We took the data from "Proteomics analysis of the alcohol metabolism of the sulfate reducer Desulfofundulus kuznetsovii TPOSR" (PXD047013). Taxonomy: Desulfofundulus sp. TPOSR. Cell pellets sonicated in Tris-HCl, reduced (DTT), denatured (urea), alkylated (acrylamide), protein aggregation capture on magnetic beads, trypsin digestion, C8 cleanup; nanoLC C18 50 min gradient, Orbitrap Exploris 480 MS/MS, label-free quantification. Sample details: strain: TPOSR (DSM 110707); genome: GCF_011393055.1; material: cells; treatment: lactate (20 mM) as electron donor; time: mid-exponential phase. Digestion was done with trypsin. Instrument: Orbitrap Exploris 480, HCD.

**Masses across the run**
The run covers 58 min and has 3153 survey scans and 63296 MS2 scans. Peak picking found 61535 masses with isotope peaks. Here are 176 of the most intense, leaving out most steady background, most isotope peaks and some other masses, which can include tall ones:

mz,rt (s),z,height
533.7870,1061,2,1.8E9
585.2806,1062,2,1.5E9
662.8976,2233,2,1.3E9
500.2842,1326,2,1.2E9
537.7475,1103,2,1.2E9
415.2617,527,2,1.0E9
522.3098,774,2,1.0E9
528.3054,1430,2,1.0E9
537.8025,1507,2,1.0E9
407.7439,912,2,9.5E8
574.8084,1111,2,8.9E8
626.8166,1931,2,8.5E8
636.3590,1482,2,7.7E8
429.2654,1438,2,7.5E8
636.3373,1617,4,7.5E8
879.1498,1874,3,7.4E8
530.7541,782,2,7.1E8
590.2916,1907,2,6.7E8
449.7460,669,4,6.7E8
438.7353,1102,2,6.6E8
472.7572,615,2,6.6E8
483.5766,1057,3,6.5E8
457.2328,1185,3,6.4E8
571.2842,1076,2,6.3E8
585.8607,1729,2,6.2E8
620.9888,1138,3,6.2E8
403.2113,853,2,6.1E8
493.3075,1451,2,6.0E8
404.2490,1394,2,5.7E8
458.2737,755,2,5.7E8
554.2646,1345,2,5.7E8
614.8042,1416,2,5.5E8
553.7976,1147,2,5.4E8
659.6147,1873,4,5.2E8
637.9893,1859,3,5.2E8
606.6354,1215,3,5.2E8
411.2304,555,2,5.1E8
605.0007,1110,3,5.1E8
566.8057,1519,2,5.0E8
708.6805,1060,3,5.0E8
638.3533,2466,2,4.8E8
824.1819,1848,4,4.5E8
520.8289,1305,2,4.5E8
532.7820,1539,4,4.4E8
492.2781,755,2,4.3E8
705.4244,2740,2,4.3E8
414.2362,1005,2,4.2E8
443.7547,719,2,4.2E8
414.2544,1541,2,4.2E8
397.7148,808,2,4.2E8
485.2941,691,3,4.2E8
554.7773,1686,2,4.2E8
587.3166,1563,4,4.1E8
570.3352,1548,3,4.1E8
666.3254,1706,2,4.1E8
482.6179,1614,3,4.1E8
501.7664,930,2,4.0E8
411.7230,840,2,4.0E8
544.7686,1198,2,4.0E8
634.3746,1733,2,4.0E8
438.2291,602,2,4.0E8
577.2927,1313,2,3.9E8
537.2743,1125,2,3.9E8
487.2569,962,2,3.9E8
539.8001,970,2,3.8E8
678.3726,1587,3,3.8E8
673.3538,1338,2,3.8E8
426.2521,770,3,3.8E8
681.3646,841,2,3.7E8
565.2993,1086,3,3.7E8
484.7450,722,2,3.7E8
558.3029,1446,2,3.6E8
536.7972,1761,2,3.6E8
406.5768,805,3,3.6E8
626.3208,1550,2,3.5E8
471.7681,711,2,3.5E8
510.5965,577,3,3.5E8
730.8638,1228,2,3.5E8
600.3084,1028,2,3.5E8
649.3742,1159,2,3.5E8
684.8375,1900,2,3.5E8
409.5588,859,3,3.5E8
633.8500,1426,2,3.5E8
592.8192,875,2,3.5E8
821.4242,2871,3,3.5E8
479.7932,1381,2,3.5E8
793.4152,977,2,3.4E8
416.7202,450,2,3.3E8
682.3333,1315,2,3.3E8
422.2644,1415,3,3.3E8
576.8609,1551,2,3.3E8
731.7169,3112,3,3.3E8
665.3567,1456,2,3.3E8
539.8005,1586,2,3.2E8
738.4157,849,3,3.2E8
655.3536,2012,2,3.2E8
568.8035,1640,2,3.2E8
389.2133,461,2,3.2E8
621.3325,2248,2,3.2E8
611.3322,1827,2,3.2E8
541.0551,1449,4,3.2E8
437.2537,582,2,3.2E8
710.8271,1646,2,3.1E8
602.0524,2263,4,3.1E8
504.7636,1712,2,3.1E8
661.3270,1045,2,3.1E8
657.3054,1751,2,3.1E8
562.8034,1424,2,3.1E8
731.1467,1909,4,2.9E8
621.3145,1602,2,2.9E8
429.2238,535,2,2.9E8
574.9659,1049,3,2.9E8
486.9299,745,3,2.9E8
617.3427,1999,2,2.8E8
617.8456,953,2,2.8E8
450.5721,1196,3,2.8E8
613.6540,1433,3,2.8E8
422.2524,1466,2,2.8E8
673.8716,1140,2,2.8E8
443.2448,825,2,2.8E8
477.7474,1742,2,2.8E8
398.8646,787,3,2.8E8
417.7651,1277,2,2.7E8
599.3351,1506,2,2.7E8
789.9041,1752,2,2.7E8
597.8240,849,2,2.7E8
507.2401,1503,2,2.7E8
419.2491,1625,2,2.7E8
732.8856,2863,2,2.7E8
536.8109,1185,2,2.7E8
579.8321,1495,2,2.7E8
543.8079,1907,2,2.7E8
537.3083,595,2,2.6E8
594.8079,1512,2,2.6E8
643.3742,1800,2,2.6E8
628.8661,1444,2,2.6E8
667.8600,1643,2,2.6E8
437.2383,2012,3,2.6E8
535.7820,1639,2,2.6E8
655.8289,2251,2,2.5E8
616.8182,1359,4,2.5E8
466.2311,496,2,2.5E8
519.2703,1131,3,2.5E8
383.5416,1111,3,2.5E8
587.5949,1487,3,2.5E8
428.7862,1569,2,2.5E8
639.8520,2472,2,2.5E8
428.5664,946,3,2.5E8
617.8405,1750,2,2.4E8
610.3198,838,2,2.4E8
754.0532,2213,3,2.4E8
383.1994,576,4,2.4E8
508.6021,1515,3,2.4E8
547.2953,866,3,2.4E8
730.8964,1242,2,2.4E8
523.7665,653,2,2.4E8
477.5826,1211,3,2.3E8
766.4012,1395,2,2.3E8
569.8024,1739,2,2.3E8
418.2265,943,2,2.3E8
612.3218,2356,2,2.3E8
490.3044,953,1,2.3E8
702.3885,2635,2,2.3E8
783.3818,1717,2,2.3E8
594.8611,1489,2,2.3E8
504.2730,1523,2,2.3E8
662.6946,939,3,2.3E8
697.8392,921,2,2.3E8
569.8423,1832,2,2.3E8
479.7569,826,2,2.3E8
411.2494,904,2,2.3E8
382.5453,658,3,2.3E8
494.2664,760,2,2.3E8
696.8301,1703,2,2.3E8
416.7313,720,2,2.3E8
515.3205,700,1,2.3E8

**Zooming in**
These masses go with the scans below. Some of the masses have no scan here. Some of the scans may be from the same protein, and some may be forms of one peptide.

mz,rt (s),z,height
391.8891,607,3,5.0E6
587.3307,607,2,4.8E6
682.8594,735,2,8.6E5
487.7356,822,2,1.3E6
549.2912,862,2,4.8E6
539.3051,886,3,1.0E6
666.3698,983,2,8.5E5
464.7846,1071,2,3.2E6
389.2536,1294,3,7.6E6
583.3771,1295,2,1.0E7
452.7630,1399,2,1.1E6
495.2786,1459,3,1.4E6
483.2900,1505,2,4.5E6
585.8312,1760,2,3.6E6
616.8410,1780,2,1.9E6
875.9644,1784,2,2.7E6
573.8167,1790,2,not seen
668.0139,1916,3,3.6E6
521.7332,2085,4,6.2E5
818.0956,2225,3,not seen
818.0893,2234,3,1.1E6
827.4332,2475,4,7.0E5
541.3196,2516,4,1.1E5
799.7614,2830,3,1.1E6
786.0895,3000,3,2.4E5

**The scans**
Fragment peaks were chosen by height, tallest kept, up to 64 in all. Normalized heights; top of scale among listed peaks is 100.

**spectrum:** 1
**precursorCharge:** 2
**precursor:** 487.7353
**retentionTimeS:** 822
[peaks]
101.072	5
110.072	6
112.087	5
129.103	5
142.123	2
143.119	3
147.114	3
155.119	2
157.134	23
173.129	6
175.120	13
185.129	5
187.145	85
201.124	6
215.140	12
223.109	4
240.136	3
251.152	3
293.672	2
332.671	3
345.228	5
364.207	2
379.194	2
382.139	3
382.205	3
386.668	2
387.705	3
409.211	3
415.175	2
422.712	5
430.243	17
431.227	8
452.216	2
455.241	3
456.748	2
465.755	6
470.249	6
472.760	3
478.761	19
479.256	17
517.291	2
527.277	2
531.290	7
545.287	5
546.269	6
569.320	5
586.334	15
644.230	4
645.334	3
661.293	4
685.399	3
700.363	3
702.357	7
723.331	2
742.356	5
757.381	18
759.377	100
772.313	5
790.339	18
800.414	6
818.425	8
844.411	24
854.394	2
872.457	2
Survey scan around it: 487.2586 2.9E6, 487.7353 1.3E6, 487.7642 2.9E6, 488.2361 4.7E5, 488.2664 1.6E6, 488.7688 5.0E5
Putative peptide: AIEDHFDK (prob. 0.90)
From: UTP--glucose-1-phosphate uridylyltransferase (SAMN02745219_02181, A0A1M6I1H1, Desulfofundulus thermosubterraneus)
Peak labels: 110.072 imm(H) | 129.103 y1-H2O | 147.114 y1 | 157.134 a2 | 185.129 b2 | 386.668 y6-H2O 2+ | 409.211 y3 | 452.216 y7 2+ | 546.269 y4 | 661.293 y5 | 790.339 y6

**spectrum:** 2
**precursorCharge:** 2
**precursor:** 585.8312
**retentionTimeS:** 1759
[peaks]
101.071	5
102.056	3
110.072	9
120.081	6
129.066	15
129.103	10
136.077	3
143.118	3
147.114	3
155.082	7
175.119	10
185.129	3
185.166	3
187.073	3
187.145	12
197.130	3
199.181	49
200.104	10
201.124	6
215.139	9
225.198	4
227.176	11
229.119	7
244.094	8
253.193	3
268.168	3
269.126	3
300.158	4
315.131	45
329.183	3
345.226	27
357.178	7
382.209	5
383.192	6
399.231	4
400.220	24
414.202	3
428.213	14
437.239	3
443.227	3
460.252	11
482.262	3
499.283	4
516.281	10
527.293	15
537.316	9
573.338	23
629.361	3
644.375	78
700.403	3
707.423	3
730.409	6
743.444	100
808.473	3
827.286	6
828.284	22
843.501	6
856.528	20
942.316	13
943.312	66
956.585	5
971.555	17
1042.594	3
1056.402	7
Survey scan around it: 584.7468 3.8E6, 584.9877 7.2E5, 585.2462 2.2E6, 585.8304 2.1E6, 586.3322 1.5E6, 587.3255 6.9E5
Putative peptide: AGADIVAIDGLR (prob. 0.99)
From: glutamate synthase (NADPH) (SAMN02745219_02639, A0A1M6JKX7, Desulfofundulus thermosubterraneus)
Peak labels: 101.071 a2 | 129.066 b2 | 175.119 y1 | 185.129 AI internal | 187.073 AD internal | 200.104 b3 | 201.124 DI-CO internal | 229.119 DI internal | 244.094 GAD internal | 300.158 ADI internal | 315.131 b4 | 345.226 y3 | 357.178 GADI internal | 400.220 a5 | 428.213 b5 | 443.227 y4-NH3 | 460.252 y4 | 573.338 y5 | 644.375 y6 | 743.444 y7 | 856.528 y8 | 971.555 y9 | 1042.594 y10

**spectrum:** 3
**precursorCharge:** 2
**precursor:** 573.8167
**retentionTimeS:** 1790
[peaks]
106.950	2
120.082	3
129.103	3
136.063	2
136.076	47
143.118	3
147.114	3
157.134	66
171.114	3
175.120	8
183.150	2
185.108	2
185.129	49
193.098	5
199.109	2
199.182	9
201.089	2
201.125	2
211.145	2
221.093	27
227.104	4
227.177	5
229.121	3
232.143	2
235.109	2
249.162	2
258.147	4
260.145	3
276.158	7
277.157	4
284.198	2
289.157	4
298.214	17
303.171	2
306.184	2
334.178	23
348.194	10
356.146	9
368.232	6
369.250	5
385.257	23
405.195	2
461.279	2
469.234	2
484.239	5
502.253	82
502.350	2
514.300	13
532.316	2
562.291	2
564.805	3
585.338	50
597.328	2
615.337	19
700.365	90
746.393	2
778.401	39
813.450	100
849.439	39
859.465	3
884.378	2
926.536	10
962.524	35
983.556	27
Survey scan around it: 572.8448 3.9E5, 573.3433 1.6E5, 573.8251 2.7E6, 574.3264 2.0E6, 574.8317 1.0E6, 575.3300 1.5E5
Putative peptide: YGILDAEPIR (prob. 0.99)
From: UTP--glucose-1-phosphate uridylyltransferase (SAMN02745219_02181, A0A1M6I1H1, Desulfofundulus thermosubterraneus)
Peak labels: 136.076 imm(Y) | 143.118 GI-CO internal | 171.114 GI internal | 175.120 y1 | 183.150 PI-CO internal | 193.098 a2 | 199.109 EP-CO internal | 199.182 IL-CO internal | 201.089 AE internal | 201.125 LD-CO internal | 211.145 PI internal | 221.093 b2 | 227.104 EP internal | 227.177 IL internal | 229.121 LD internal | 284.198 GIL internal | 306.184 a3 | 334.178 b3 | 368.232 y3-NH3 | 385.257 y3 | 514.300 y4 | 562.291 b5 | 564.805 precursor-H2O 2+ | 585.338 y5 | 700.365 y6 | 813.450 y7 | 926.536 y8 | 983.556 y9
Probably mixed in: AILAYLPEEK/2 at m/z 573.83, with 147.114 y1 | 185.129 b2 | 276.158 y2 | 298.214 b3 | 369.250 b4 | 502.253 y4 | 532.316 b5 | 615.337 y5 | 778.401 y6 | 849.439 y7 | 962.524 y8

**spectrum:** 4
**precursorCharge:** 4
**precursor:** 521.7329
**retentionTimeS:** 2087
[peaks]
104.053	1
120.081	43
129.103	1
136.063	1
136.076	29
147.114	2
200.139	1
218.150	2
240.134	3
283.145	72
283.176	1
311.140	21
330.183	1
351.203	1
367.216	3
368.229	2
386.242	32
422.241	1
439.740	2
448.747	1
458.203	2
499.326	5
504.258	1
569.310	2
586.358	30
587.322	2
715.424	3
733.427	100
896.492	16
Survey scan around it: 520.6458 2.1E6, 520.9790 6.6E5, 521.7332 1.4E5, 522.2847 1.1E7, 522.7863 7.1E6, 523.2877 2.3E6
Putative peptide: unassigned
Several fragments fit a peptide of similar m/z: FYFSLPAAK/2 at m/z 522.28, with 147.114 y1 | 218.150 y2 | 311.140 b2 | 386.242 y4 | 499.326 y5 | 586.358 y6 | 733.427 y7 | 896.492 y8

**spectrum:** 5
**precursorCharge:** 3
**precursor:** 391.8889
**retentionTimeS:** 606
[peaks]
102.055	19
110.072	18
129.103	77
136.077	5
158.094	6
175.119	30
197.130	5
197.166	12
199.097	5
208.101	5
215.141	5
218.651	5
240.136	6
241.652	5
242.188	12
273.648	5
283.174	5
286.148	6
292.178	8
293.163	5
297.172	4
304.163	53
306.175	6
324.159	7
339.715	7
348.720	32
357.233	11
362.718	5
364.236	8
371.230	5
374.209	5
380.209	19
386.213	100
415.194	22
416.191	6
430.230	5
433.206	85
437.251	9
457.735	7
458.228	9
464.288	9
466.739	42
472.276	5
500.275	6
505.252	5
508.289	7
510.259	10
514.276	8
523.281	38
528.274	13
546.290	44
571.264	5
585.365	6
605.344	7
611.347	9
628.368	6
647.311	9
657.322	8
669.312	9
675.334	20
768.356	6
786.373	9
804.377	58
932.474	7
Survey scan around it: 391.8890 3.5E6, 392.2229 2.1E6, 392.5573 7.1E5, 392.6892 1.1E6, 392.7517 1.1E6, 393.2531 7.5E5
Putative peptide: KIKEELEER (prob. 0.99)
From: precorrin-2 dehydrogenase (SAMN02745219_03065, A0A1M6L6T5, Desulfofundulus thermosubterraneus)
Peak labels: 102.055 imm(E) | 158.094 y1-NH3 | 175.119 y1 | 208.101 y3-H2O 2+ | 241.652 b4-NH3 2+ | 242.188 b2 | 273.648 y4 2+ | 304.163 y2 | 306.175 b5-NH3 2+ | 362.718 b6-NH3 2+ | 371.230 b6 2+ | 386.213 precursor-NH3 3+ | 415.194 y3-H2O | 433.206 y3 | 457.735 y7-H2O 2+ | 458.228 y7-NH3 2+ | 466.739 y7 2+ | 500.275 b8 2+ | 514.276 y8-H2O 2+ | 523.281 y8 2+ | 546.290 y4 | 611.347 b5-NH3 | 628.368 b5 | 657.322 y5-H2O | 675.334 y5 | 786.373 y6-H2O | 804.377 y6 | 932.474 y7

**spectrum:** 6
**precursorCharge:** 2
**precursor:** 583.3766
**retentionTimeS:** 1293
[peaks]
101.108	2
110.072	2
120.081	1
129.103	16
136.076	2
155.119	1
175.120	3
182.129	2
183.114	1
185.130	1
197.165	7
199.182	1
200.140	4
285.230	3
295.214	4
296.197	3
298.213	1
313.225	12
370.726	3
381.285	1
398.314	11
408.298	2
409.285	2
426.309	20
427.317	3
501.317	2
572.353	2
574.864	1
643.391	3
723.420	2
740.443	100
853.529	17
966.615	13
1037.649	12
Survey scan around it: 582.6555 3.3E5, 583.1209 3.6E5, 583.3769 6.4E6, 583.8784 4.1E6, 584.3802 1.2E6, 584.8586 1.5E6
Putative peptide: KAIIPAAGLGVR (prob. 0.99)
From: UTP--glucose-1-phosphate uridylyltransferase (SAMN02745219_02181, A0A1M6I1H1, Desulfofundulus thermosubterraneus)
Peak labels: 101.108 a1 | 175.120 y1 | 182.129 b2-H2O | 183.114 b2-NH3 | 185.130 AI internal | 200.140 b2 | 285.230 a3 | 295.214 b3-H2O | 296.197 b3-NH3 | 298.213 AII internal | 313.225 b3 | 370.726 y8 2+ | 398.314 a4 | 408.298 b4-H2O | 409.285 b4-NH3 | 426.309 b4 | 501.317 y5 | 572.353 y6 | 574.864 precursor-NH3 2+ | 643.391 y7 | 723.420 y8-NH3 | 740.443 y8 | 853.529 y9 | 966.615 y10 | 1037.649 y11

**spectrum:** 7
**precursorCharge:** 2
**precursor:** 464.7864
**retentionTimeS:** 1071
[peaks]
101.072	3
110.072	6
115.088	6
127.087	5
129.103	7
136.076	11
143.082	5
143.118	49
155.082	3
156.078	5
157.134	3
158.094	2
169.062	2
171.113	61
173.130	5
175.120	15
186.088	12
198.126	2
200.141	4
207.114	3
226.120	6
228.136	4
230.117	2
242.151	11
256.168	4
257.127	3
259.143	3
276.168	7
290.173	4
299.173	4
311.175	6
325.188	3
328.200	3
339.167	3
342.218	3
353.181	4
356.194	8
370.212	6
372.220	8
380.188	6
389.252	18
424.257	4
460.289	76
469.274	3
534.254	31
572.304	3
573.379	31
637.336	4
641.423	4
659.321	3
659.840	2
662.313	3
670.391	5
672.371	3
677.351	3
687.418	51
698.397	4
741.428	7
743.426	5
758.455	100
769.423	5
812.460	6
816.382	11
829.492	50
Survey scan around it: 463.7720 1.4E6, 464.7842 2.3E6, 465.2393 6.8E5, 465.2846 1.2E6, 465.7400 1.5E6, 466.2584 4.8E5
Putative peptide: VAANIALTR (prob. 0.99)
From: glutamate synthase (NADPH) (SAMN02745219_02639, A0A1M6JKX7, Desulfofundulus thermosubterraneus)
Peak labels: 115.088 AA-CO internal | 143.082 AA internal | 143.118 a2 | 158.094 y1-NH3 | 171.113 b2 | 175.120 y1 | 186.088 AN internal | 200.141 NI-CO internal | 228.136 NI internal | 242.151 b3 | 257.127 AAN internal | 259.143 y2-NH3 | 276.168 y2 | 299.173 ANI internal | 328.200 a4 | 339.167 b4-NH3 | 356.194 b4 | 370.212 AANI internal | 389.252 y3 | 460.289 y4 | 469.274 b5 | 573.379 y5 | 670.391 y6-NH3 | 687.418 y6 | 741.428 y7-NH3 | 758.455 y7 | 812.460 y8-NH3 | 829.492 y8

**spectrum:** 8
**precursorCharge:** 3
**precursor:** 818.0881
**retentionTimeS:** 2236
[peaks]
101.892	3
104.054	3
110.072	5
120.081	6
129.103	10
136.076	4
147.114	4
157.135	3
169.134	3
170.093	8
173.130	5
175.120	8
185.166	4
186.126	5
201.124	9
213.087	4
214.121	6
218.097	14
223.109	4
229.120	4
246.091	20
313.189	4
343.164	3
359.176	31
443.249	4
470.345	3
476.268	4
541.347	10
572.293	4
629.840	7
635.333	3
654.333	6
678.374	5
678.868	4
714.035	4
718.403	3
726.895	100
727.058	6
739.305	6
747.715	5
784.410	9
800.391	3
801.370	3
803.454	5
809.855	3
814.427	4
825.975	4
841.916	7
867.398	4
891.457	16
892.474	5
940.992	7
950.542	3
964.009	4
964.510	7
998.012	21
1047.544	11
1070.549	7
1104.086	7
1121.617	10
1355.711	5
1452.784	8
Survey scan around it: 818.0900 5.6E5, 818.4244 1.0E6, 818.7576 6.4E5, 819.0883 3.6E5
Putative peptide: NMLVNVVDDPPHGNFYVPAVVR (prob. 0.99)
From: precorrin-2 dehydrogenase (SAMN02745219_03065, A0A1M6L6T5, Desulfofundulus thermosubterraneus)
Peak labels: 104.054 imm(M) | 110.072 imm(H) | 120.081 imm(F) | 136.076 imm(Y) | 175.120 y1 | 186.126 VN-CO internal | 213.087 DP internal | 214.121 VN internal | 218.097 a2 | 246.091 b2 | 313.189 VNV internal | 359.176 b3 | 541.347 y5 | 572.293 b5 | 629.840 y11 2+ | 654.333 b6-NH3 | 678.374 y12 2+ | 726.895 y13 2+ | 784.410 y14 2+ | 841.916 y15 2+ | 891.457 y16 2+ | 940.992 y17 2+ | 950.542 y8 | 998.012 y18 2+ | 1047.544 y19 2+ | 1104.086 y20 2+ | 1121.617 y10 | 1452.784 y13

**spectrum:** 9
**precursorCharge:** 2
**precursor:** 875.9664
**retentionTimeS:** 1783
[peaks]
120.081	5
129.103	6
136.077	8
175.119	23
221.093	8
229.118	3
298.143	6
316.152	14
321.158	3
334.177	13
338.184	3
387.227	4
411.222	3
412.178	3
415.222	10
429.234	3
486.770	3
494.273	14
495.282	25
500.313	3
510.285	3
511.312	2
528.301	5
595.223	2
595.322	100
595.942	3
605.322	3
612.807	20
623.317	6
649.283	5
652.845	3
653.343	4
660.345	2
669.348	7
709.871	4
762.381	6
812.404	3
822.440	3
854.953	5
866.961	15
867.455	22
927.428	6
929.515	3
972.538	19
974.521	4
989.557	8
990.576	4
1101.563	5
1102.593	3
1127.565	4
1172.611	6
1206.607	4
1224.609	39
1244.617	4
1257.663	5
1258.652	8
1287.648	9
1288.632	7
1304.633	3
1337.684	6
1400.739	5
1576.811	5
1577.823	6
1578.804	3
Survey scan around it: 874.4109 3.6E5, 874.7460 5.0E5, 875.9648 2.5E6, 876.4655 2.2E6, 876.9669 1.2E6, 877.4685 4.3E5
Compared with scan 3, the neutral mass is about 604.30 Da heavier. Shared peaks include that scan's b2, b3 and y1. Moved by the same mass: that scan's y3 to 989.557 (y8 here).
Putative peptide: YGILDAEPIREGVYR (prob. 0.99)
From: UTP--glucose-1-phosphate uridylyltransferase (SAMN02745219_02181, A0A1M6I1H1, Desulfofundulus thermosubterraneus)
Peak labels: 136.077 imm(Y) | 175.119 y1 | 221.093 b2 | 229.118 LD internal | 298.143 AEP internal | 321.158 y2-NH3 | 334.177 b3 | 338.184 y2 | 486.770 y8-NH3 2+ | 494.273 y4 | 495.282 y8 2+ | 595.322 y10 2+ | 623.317 y5 | 866.961 precursor-H2O 2+ | 867.455 precursor-NH3 2+ | 972.538 y8-NH3 | 989.557 y8 | 1101.563 y9-NH3 | 1172.611 y10-NH3 | 1257.663 b11 | 1287.648 y11-NH3 | 1400.739 y12-NH3 | 1576.811 b14 | 1577.823 b14 isotope

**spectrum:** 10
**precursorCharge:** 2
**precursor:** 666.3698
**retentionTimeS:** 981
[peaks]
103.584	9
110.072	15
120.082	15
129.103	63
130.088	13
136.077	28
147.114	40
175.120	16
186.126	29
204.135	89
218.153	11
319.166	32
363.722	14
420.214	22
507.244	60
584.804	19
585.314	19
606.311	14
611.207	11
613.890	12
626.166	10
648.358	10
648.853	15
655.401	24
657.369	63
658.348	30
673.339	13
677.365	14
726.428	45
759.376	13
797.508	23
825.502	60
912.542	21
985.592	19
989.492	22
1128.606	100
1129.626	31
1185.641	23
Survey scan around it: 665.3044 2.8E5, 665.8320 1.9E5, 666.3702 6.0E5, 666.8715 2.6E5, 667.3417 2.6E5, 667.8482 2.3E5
Putative peptide: RGSLQIAVSTDGK (prob. 0.99)
From: precorrin-2 dehydrogenase (SAMN02745219_03065, A0A1M6L6T5, Desulfofundulus thermosubterraneus)
Peak labels: 129.103 y1-H2O | 130.088 y1-NH3 | 147.114 y1 | 186.126 y2-H2O | 204.135 y2 | 319.166 y3 | 363.722 b7 2+ | 420.214 y4 | 507.244 y5 | 584.804 b12-NH3 2+ | 606.311 y6 | 655.401 b6 | 657.369 precursor-H2O 2+ | 677.365 y7 | 726.428 b7 | 797.508 a8 | 825.502 b8 | 912.542 b9 | 1128.606 b11 | 1185.641 b12

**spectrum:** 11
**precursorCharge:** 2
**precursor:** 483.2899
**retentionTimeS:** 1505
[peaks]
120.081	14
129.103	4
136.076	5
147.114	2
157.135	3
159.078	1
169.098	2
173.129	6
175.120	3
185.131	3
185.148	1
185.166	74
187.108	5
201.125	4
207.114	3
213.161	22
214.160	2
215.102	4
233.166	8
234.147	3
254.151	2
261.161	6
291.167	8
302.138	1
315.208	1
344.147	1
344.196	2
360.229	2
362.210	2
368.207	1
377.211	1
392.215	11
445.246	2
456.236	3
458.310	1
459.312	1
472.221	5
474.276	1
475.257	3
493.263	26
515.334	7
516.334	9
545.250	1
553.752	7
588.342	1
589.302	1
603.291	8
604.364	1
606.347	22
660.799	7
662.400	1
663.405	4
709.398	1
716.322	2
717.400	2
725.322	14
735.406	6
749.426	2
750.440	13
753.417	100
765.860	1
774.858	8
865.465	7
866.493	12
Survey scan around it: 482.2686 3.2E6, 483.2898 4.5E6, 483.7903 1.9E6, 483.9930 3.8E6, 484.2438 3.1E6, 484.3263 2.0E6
Putative peptide: VIFLTTGSK (prob. 0.99)
From: Cobalt-precorrin 6A reductase (SAMN02745219_00949, A0A1M6DKD1, Desulfofundulus thermosubterraneus)
Peak labels: 120.081 imm(F) | 129.103 y1-H2O | 147.114 y1 | 159.078 TG internal | 185.166 a2 | 213.161 b2 | 233.166 IF-CO internal | 234.147 y2 | 261.161 IF internal | 291.167 y3 | 344.196 FLT-H2O internal | 360.229 b3 | 362.210 FLT internal | 368.207 y7-H2O 2+ | 377.211 y7 2+ | 392.215 y4 | 475.257 y5-H2O | 493.263 y5 | 588.342 y6-H2O | 606.347 y6 | 735.406 y7-H2O | 753.417 y7

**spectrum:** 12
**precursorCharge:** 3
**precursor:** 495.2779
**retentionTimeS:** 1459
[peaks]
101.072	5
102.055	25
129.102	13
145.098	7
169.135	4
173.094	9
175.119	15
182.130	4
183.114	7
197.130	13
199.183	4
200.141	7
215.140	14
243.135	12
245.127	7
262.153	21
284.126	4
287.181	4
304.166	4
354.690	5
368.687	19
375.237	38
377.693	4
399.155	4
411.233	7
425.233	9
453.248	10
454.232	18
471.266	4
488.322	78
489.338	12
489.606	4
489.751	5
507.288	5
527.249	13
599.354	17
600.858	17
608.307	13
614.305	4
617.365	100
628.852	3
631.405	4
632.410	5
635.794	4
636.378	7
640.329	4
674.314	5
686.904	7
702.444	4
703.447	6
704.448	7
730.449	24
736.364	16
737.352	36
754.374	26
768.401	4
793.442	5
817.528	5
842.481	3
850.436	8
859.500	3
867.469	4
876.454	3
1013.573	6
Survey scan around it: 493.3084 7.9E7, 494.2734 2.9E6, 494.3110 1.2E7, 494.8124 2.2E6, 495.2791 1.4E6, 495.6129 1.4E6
Putative peptide: QVKDPGEIELLSR (prob. 0.99)
From: Xaa-Pro aminopeptidase (SAMN02745219_01744, A0A1M6GIC1, Desulfofundulus thermosubterraneus)
Peak labels: 101.072 a1 | 102.055 imm(E) | 175.119 y1 | 200.141 a2 | 215.140 EI-CO internal | 243.135 EI internal | 245.127 y2-NH3 | 262.153 y2 | 284.126 PGE internal | 304.166 b6-H2O 2+ | 368.687 b7-H2O 2+ | 375.237 y3 | 377.693 b7 2+ | 399.155 DPGE internal | 425.233 b8-H2O 2+ | 453.248 b4-H2O | 454.232 b4-NH3 | 488.322 y4 | 489.606 precursor-NH3 3+ | 489.751 b9-H2O 2+ | 507.288 y9 2+ | 599.354 y5-H2O | 608.307 b6-NH3 | 617.365 y5 | 628.852 y11 2+ | 730.449 y6 | 736.364 b7-H2O | 737.352 b7-NH3 | 754.374 b7 | 850.436 b8-NH3 | 859.500 y7 | 867.469 b8 | 1013.573 y9

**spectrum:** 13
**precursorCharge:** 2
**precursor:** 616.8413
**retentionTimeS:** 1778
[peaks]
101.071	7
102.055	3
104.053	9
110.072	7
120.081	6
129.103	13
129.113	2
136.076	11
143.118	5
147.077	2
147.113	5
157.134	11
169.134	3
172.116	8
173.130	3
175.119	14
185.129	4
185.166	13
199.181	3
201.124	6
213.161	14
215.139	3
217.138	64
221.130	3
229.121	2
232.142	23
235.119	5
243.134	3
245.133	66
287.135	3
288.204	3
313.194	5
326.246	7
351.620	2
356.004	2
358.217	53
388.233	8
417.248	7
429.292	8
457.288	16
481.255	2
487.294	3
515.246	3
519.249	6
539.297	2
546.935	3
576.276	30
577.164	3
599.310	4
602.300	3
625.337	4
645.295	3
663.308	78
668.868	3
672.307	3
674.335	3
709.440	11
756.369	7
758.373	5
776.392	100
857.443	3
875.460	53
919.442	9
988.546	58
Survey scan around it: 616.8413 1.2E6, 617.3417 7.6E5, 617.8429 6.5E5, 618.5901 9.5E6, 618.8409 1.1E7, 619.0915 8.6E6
Putative peptide: MILVLSGTADGR (prob. 0.99)
From: Cobalt-precorrin 6A reductase (SAMN02745219_00949, A0A1M6DKD1, Desulfofundulus thermosubterraneus)
Peak labels: 104.053 imm(M) | 129.113 imm(R) | 173.130 LS-CO internal | 175.119 y1 | 185.166 LV-CO internal | 201.124 LS internal | 213.161 LV internal | 217.138 a2 | 232.142 y2 | 245.133 b2 | 326.246 ILV internal | 358.217 b3 | 429.292 a4 | 457.288 b4 | 519.249 y5 | 576.276 y6 | 645.295 y7-H2O | 663.308 y7 | 776.392 y8 | 857.443 y9-H2O | 875.460 y9 | 988.546 y10

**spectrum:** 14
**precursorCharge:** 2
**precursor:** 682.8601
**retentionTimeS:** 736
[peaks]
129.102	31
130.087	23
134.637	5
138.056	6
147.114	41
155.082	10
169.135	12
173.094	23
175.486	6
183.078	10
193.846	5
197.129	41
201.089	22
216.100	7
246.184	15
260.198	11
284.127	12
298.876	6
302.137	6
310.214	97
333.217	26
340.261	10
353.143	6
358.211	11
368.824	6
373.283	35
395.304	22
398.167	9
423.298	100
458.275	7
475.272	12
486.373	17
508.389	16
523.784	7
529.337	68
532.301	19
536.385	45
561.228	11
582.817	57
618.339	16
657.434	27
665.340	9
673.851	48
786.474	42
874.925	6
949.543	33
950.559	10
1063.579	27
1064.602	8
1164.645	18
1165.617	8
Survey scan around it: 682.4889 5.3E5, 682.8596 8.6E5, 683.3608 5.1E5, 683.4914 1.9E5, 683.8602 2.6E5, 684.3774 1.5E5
Putative peptide: EATNYEKPVSVK (prob. 0.99)
From: glutamate synthase (NADPH) (SAMN02745219_02639, A0A1M6JKX7, Desulfofundulus thermosubterraneus)
Peak labels: 129.102 y1-H2O | 130.087 y1-NH3 | 147.114 y1 | 169.135 PV-CO internal | 173.094 a2 | 183.078 b2-H2O | 197.129 PV internal | 201.089 b2 | 216.100 TN internal | 246.184 y2 | 284.127 b3-H2O | 302.137 b3 | 333.217 y3 | 398.167 b4-H2O | 475.272 y8 2+ | 523.784 y9-NH3 2+ | 529.337 y5 | 532.301 y9 2+ | 561.228 b5-H2O | 582.817 y10 2+ | 618.339 y11 2+ | 657.434 y6 | 673.851 precursor-H2O 2+ | 786.474 y7 | 949.543 y8 | 1063.579 y9 | 1164.645 y10

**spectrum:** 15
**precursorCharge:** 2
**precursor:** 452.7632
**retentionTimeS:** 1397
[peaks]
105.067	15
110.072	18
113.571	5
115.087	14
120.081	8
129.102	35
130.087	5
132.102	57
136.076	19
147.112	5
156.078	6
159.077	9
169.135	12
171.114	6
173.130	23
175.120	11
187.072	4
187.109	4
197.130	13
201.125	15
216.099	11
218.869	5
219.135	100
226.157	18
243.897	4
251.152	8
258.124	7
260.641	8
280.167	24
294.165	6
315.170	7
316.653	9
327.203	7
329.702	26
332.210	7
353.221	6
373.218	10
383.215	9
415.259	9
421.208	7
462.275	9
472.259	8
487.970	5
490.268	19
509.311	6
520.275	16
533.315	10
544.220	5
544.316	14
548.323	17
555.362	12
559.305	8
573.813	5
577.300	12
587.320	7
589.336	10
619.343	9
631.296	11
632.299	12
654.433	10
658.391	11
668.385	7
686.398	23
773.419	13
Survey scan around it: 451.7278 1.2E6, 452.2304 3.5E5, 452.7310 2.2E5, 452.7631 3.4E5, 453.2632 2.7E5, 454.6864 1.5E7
Putative peptide: PKTYPVSL (prob. 0.98)
From: precorrin-2 dehydrogenase (SAMN02745219_03065, A0A1M6L6T5, Desulfofundulus thermosubterraneus)
Peak labels: 132.102 y1 | 136.076 imm(Y) | 201.125 y2-H2O | 219.135 y2 | 226.157 b2 | 294.165 b5 2+ | 327.203 b3 | 415.259 y4 | 462.275 a4 | 472.259 b4-H2O | 490.268 b4 | 587.320 b5 | 658.391 a6 | 668.385 b6-H2O | 686.398 b6 | 773.419 b7

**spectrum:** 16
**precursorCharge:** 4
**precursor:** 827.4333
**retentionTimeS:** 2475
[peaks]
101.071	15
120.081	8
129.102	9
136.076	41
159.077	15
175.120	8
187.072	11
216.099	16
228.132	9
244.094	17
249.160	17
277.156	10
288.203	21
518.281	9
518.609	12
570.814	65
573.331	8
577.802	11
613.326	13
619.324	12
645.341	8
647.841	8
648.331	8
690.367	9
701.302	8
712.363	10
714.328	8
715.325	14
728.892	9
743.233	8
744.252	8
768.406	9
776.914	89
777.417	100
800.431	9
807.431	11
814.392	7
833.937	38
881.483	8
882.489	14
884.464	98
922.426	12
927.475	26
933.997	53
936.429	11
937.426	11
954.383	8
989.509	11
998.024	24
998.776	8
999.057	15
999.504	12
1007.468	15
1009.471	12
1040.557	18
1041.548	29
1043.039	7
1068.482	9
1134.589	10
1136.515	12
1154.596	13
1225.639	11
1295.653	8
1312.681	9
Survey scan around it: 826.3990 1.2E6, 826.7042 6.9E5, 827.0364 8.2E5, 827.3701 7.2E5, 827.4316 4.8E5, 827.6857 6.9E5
Putative peptide: IYWDHLVLNASQVTNPSIDPLREPMELR (prob. 0.99)
From: glutamate synthase (NADPH) (SAMN02745219_02639, A0A1M6JKX7, Desulfofundulus thermosubterraneus)
Peak labels: 101.071 imm(Q) | 136.076 imm(Y) | 159.077 AS internal | 175.120 y1 | 216.099 SQ internal | 249.160 a2 | 277.156 b2 | 288.203 y2 | 518.281 y13 3+ | 570.814 y9 2+ | 577.802 b9 2+ | 613.326 b10 2+ | 619.324 y10-H2O 2+ | 645.341 y5 | 647.841 b11-H2O 2+ | 648.331 b11-NH3 2+ | 712.363 b12-NH3 2+ | 715.325 b5 | 768.406 y13-NH3 2+ | 776.914 y13 2+ | 777.417 y13 2+ isotope | 833.937 y14 2+ | 884.464 y15 2+ | 927.475 b7 | 933.997 y16 2+ | 989.509 y17-NH3 2+ | 998.024 y17 2+ | 1040.557 b8 | 1041.548 y18 2+ | 1154.596 b9 | 1225.639 b10 | 1295.653 b11-NH3 | 1312.681 b11

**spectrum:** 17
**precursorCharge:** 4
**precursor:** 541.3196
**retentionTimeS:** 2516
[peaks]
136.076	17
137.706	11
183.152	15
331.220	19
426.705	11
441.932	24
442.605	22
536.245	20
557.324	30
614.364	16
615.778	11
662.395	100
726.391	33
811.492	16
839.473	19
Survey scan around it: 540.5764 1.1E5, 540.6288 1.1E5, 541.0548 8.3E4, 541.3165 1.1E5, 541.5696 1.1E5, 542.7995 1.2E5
Putative peptide: AIRDNVGIPIELALAAVDRR (prob. 0.60)
From: glutamate synthase (NADPH) (SAMN02745219_02639, A0A1M6JKX7, Desulfofundulus thermosubterraneus), if the peptide is right
Peak labels: 331.220 y2 | 441.932 y12 3+ | 557.324 y10 2+ | 662.395 y12 2+ | 726.391 b7 | 839.473 b8

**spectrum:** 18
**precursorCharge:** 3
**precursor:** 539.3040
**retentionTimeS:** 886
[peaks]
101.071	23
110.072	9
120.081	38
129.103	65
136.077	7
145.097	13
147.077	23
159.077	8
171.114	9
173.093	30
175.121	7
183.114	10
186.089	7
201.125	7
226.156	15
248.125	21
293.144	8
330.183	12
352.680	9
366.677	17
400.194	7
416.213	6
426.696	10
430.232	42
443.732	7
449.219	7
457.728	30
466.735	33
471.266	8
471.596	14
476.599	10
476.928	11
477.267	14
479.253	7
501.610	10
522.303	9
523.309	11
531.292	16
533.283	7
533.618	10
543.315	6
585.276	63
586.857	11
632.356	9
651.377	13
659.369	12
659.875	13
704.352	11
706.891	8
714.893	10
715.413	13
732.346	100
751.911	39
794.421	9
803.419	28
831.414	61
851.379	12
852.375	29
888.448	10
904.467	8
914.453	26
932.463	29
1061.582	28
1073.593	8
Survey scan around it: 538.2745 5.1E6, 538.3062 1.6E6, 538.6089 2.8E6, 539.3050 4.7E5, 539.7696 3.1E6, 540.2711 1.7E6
Putative peptide: IGQGAKPGIGGHLPGEK (prob. 0.90)
From: glutamate synthase (NADPH) (SAMN02745219_02639, A0A1M6JKX7, Desulfofundulus thermosubterraneus)
Peak labels: 101.071 imm(Q) | 110.072 imm(H) | 129.103 y1-H2O | 171.114 b2 | 430.232 y4 | 501.610 y16 3+ | 531.292 y11 2+ | 543.315 y5 | 659.369 y14 2+ | 659.875 y14 2+ isotope | 714.893 y15-NH3 2+ | 751.911 y16 2+ | 794.421 y8 | 1061.582 y11 | 1073.593 b12

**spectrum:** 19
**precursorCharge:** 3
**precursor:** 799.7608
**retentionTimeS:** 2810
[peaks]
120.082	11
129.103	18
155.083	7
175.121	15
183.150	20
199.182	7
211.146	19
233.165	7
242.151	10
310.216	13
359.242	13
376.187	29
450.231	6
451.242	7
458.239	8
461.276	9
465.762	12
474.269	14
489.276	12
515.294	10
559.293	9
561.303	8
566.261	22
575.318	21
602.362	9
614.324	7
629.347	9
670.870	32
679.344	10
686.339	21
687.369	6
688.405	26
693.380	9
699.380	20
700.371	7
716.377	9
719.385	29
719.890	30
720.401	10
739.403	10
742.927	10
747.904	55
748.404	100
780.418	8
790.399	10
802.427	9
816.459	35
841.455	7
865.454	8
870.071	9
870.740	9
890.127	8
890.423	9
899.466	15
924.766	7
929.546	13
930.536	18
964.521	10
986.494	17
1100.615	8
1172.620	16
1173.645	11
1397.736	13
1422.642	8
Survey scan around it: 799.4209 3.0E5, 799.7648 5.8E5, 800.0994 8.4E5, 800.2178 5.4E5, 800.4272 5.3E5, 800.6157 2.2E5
Putative peptide: IFDILAETPPGAGGEIQLTDALR (prob. 0.99)
From: UTP--glucose-1-phosphate uridylyltransferase (SAMN02745219_02181, A0A1M6I1H1, Desulfofundulus thermosubterraneus)
Peak labels: 120.082 imm(F) | 175.121 y1 | 233.165 a2 | 359.242 y3 | 376.187 b3 | 461.276 a4 | 474.269 y4 | 489.276 b4 | 575.318 y5 | 602.362 b5 | 688.405 y6 | 699.380 y14 2+ | 747.904 y15 2+ | 802.427 b7 | 816.459 y7 | 929.546 y8 | 1172.620 y11 | 1397.736 y14

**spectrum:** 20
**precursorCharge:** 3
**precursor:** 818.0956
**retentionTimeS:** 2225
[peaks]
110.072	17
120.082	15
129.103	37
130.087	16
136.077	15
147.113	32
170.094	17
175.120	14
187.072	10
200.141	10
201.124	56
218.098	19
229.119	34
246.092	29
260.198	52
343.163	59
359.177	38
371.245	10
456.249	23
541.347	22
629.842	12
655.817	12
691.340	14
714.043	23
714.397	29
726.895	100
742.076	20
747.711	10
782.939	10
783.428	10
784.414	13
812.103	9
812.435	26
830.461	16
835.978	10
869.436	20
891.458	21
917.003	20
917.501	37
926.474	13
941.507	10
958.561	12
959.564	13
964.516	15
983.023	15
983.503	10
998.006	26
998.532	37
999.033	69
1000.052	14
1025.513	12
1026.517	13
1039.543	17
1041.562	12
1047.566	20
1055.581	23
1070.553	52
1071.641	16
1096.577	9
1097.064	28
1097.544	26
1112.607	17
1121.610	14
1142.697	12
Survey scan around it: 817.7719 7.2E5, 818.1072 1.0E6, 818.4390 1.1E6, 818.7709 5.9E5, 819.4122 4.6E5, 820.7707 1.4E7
Same precursor as scan 8 and at about the same time. Recurring here: scan 8's y1, y5, y10, y11 2+, y13 2+, y14 2+, y16 2+ and y18 2+.
Putative peptide: NMLVNVVDDPPHGNFYVPAVVR (prob. 0.90)
From: precorrin-2 dehydrogenase (SAMN02745219_03065, A0A1M6L6T5, Desulfofundulus thermosubterraneus)
Peak labels: 110.072 imm(H) | 120.082 imm(F) | 136.077 imm(Y) | 175.120 y1 | 218.098 a2 | 246.092 b2 | 359.177 b3 | 541.347 y5 | 629.842 y11 2+ | 726.895 y13 2+ | 784.414 y14 2+ | 891.458 y16 2+ | 998.006 y18 2+ | 1047.566 y9-NH3 | 1097.544 b10 | 1121.610 y10

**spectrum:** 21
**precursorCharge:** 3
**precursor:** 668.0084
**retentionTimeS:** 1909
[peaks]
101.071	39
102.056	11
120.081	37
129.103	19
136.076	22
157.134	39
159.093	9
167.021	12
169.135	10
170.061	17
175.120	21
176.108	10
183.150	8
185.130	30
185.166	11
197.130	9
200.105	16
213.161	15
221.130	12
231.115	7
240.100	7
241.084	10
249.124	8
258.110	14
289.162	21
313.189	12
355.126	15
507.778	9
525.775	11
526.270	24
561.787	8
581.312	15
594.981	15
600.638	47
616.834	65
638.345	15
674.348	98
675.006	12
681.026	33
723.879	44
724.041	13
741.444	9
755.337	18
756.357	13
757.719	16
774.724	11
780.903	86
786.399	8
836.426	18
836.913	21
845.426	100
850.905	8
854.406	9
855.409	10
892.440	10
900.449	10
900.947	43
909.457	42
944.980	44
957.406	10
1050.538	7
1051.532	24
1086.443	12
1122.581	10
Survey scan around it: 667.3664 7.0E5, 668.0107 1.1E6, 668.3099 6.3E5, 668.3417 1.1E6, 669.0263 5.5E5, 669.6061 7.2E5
Putative peptide: LAQENVDAFLVMRPENR (prob. 0.90)
From: Xaa-Pro aminopeptidase (SAMN02745219_01744, A0A1M6GIC1, Desulfofundulus thermosubterraneus)
Peak labels: 101.071 imm(Q) | 102.056 imm(E) | 120.081 imm(F) | 157.134 a2 | 175.120 y1 | 185.130 b2 | 185.166 LV-CO internal | 200.105 AQ internal | 213.161 LV internal | 231.115 VM internal | 240.100 QE-H2O internal | 249.124 y4-H2O 2+ | 258.110 QE internal | 289.162 y2 | 313.189 b3 | 507.778 y8 2+ | 581.312 y9 2+ | 616.834 y10 2+ | 674.348 y11 2+ | 723.879 y12 2+ | 780.903 y13 2+ | 836.426 y14-H2O 2+ | 836.913 y14-NH3 2+ | 845.426 y14 2+ | 900.449 y15-H2O 2+ | 900.947 y15-NH3 2+ | 909.457 y15 2+ | 944.980 y16 2+

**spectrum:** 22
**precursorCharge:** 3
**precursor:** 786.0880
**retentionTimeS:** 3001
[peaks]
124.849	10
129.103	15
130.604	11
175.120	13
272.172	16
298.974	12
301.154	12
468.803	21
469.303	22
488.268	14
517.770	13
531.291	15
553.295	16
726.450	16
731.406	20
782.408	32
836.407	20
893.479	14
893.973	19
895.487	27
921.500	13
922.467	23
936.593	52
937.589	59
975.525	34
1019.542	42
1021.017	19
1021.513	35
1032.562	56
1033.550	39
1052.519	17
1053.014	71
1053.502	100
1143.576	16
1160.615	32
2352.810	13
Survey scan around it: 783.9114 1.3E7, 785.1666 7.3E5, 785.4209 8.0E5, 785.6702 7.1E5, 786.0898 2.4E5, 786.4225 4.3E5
Putative peptide: QLGLSPADIVAMQGPFSLELNR (prob. 0.90)
From: Cobalt-precorrin 6A reductase (SAMN02745219_00949, A0A1M6DKD1, Desulfofundulus thermosubterraneus)
Peak labels: 175.120 y1 | 488.268 y8 2+ | 531.291 y4 | 731.406 y6 | 782.408 b8 | 895.487 b9 | 975.525 y8 | 1021.017 y19-NH3 2+ | 1021.513 y19-NH3 2+ isotope | 1032.562 y9 | 1143.576 y10-NH3 | 1160.615 y10

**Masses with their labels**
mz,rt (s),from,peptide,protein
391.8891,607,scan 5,KIKEELEER,precorrin-2 dehydrogenase (A0A1M6L6T5)
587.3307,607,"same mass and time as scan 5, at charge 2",KIKEELEER,precorrin-2 dehydrogenase (A0A1M6L6T5)
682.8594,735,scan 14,EATNYEKPVSVK,glutamate synthase (NADPH) (A0A1M6JKX7)
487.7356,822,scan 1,AIEDHFDK,UTP--glucose-1-phosphate uridylyltransferase (A0A1M6I1H1)
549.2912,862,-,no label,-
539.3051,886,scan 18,IGQGAKPGIGGHLPGEK,glutamate synthase (NADPH) (A0A1M6JKX7)
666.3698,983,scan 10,RGSLQIAVSTDGK,precorrin-2 dehydrogenase (A0A1M6L6T5)
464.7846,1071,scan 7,VAANIALTR,glutamate synthase (NADPH) (A0A1M6JKX7)
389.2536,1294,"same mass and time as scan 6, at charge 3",KAIIPAAGLGVR,UTP--glucose-1-phosphate uridylyltransferase (A0A1M6I1H1)
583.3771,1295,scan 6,KAIIPAAGLGVR,UTP--glucose-1-phosphate uridylyltransferase (A0A1M6I1H1)
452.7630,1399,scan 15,PKTYPVSL,precorrin-2 dehydrogenase (A0A1M6L6T5)
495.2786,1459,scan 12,QVKDPGEIELLSR,Xaa-Pro aminopeptidase (A0A1M6GIC1)
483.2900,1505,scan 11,VIFLTTGSK,Cobalt-precorrin 6A reductase (A0A1M6DKD1)
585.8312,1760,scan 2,AGADIVAIDGLR,glutamate synthase (NADPH) (A0A1M6JKX7)
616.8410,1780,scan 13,MILVLSGTADGR,Cobalt-precorrin 6A reductase (A0A1M6DKD1)
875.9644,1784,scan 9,YGILDAEPIREGVYR,UTP--glucose-1-phosphate uridylyltransferase (A0A1M6I1H1)
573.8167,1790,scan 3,YGILDAEPIR,UTP--glucose-1-phosphate uridylyltransferase (A0A1M6I1H1)
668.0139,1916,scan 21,LAQENVDAFLVMRPENR,Xaa-Pro aminopeptidase (A0A1M6GIC1)
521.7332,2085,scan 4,no label,-
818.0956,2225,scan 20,NMLVNVVDDPPHGNFYVPAVVR,precorrin-2 dehydrogenase (A0A1M6L6T5)
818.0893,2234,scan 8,NMLVNVVDDPPHGNFYVPAVVR,precorrin-2 dehydrogenase (A0A1M6L6T5)
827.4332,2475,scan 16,IYWDHLVLNASQVTNPSIDPLREPMELR,glutamate synthase (NADPH) (A0A1M6JKX7)
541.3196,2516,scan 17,AIRDNVGIPIELALAAVDRR (uncertain),"glutamate synthase (NADPH) (A0A1M6JKX7), if the peptide is right"
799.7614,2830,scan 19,IFDILAETPPGAGGEIQLTDALR,UTP--glucose-1-phosphate uridylyltransferase (A0A1M6I1H1)
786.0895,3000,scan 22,QLGLSPADIVAMQGPFSLELNR,Cobalt-precorrin 6A reductase (A0A1M6DKD1)

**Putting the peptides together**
- Scans 1, 3, 6, 9 and 19: 5 peptides of UTP--glucose-1-phosphate uridylyltransferase (SAMN02745219_02181, A0A1M6I1H1, Desulfofundulus thermosubterraneus). These scans cover residues 5-16, 62-69, 169-183 and 212-234 of its 289 residues.
- Scans 2, 7, 14, 16 and 18: 5 peptides of glutamate synthase (NADPH) (SAMN02745219_02639, A0A1M6JKX7, Desulfofundulus thermosubterraneus). These scans cover residues 109-136, 245-270, 302-313 and 330-341 of its 504 residues. Scan 17 may belong here too.
- Scans 5, 8, 10, 15 and 20: 4 peptides of precorrin-2 dehydrogenase (SAMN02745219_03065, A0A1M6L6T5, Desulfofundulus thermosubterraneus). These scans cover residues 2-9, 98-132 and 139-147 of its 215 residues.
- Scans 11, 13 and 22: 3 peptides of Cobalt-precorrin 6A reductase (SAMN02745219_00949, A0A1M6DKD1, Desulfofundulus thermosubterraneus). These scans cover residues 1-12, 128-136 and 168-189 of its 257 residues.
- Scans 12 and 21: 2 peptides of Xaa-Pro aminopeptidase (SAMN02745219_01744, A0A1M6GIC1, Desulfofundulus thermosubterraneus). These scans cover residues 14-30 and 130-142 of its 361 residues.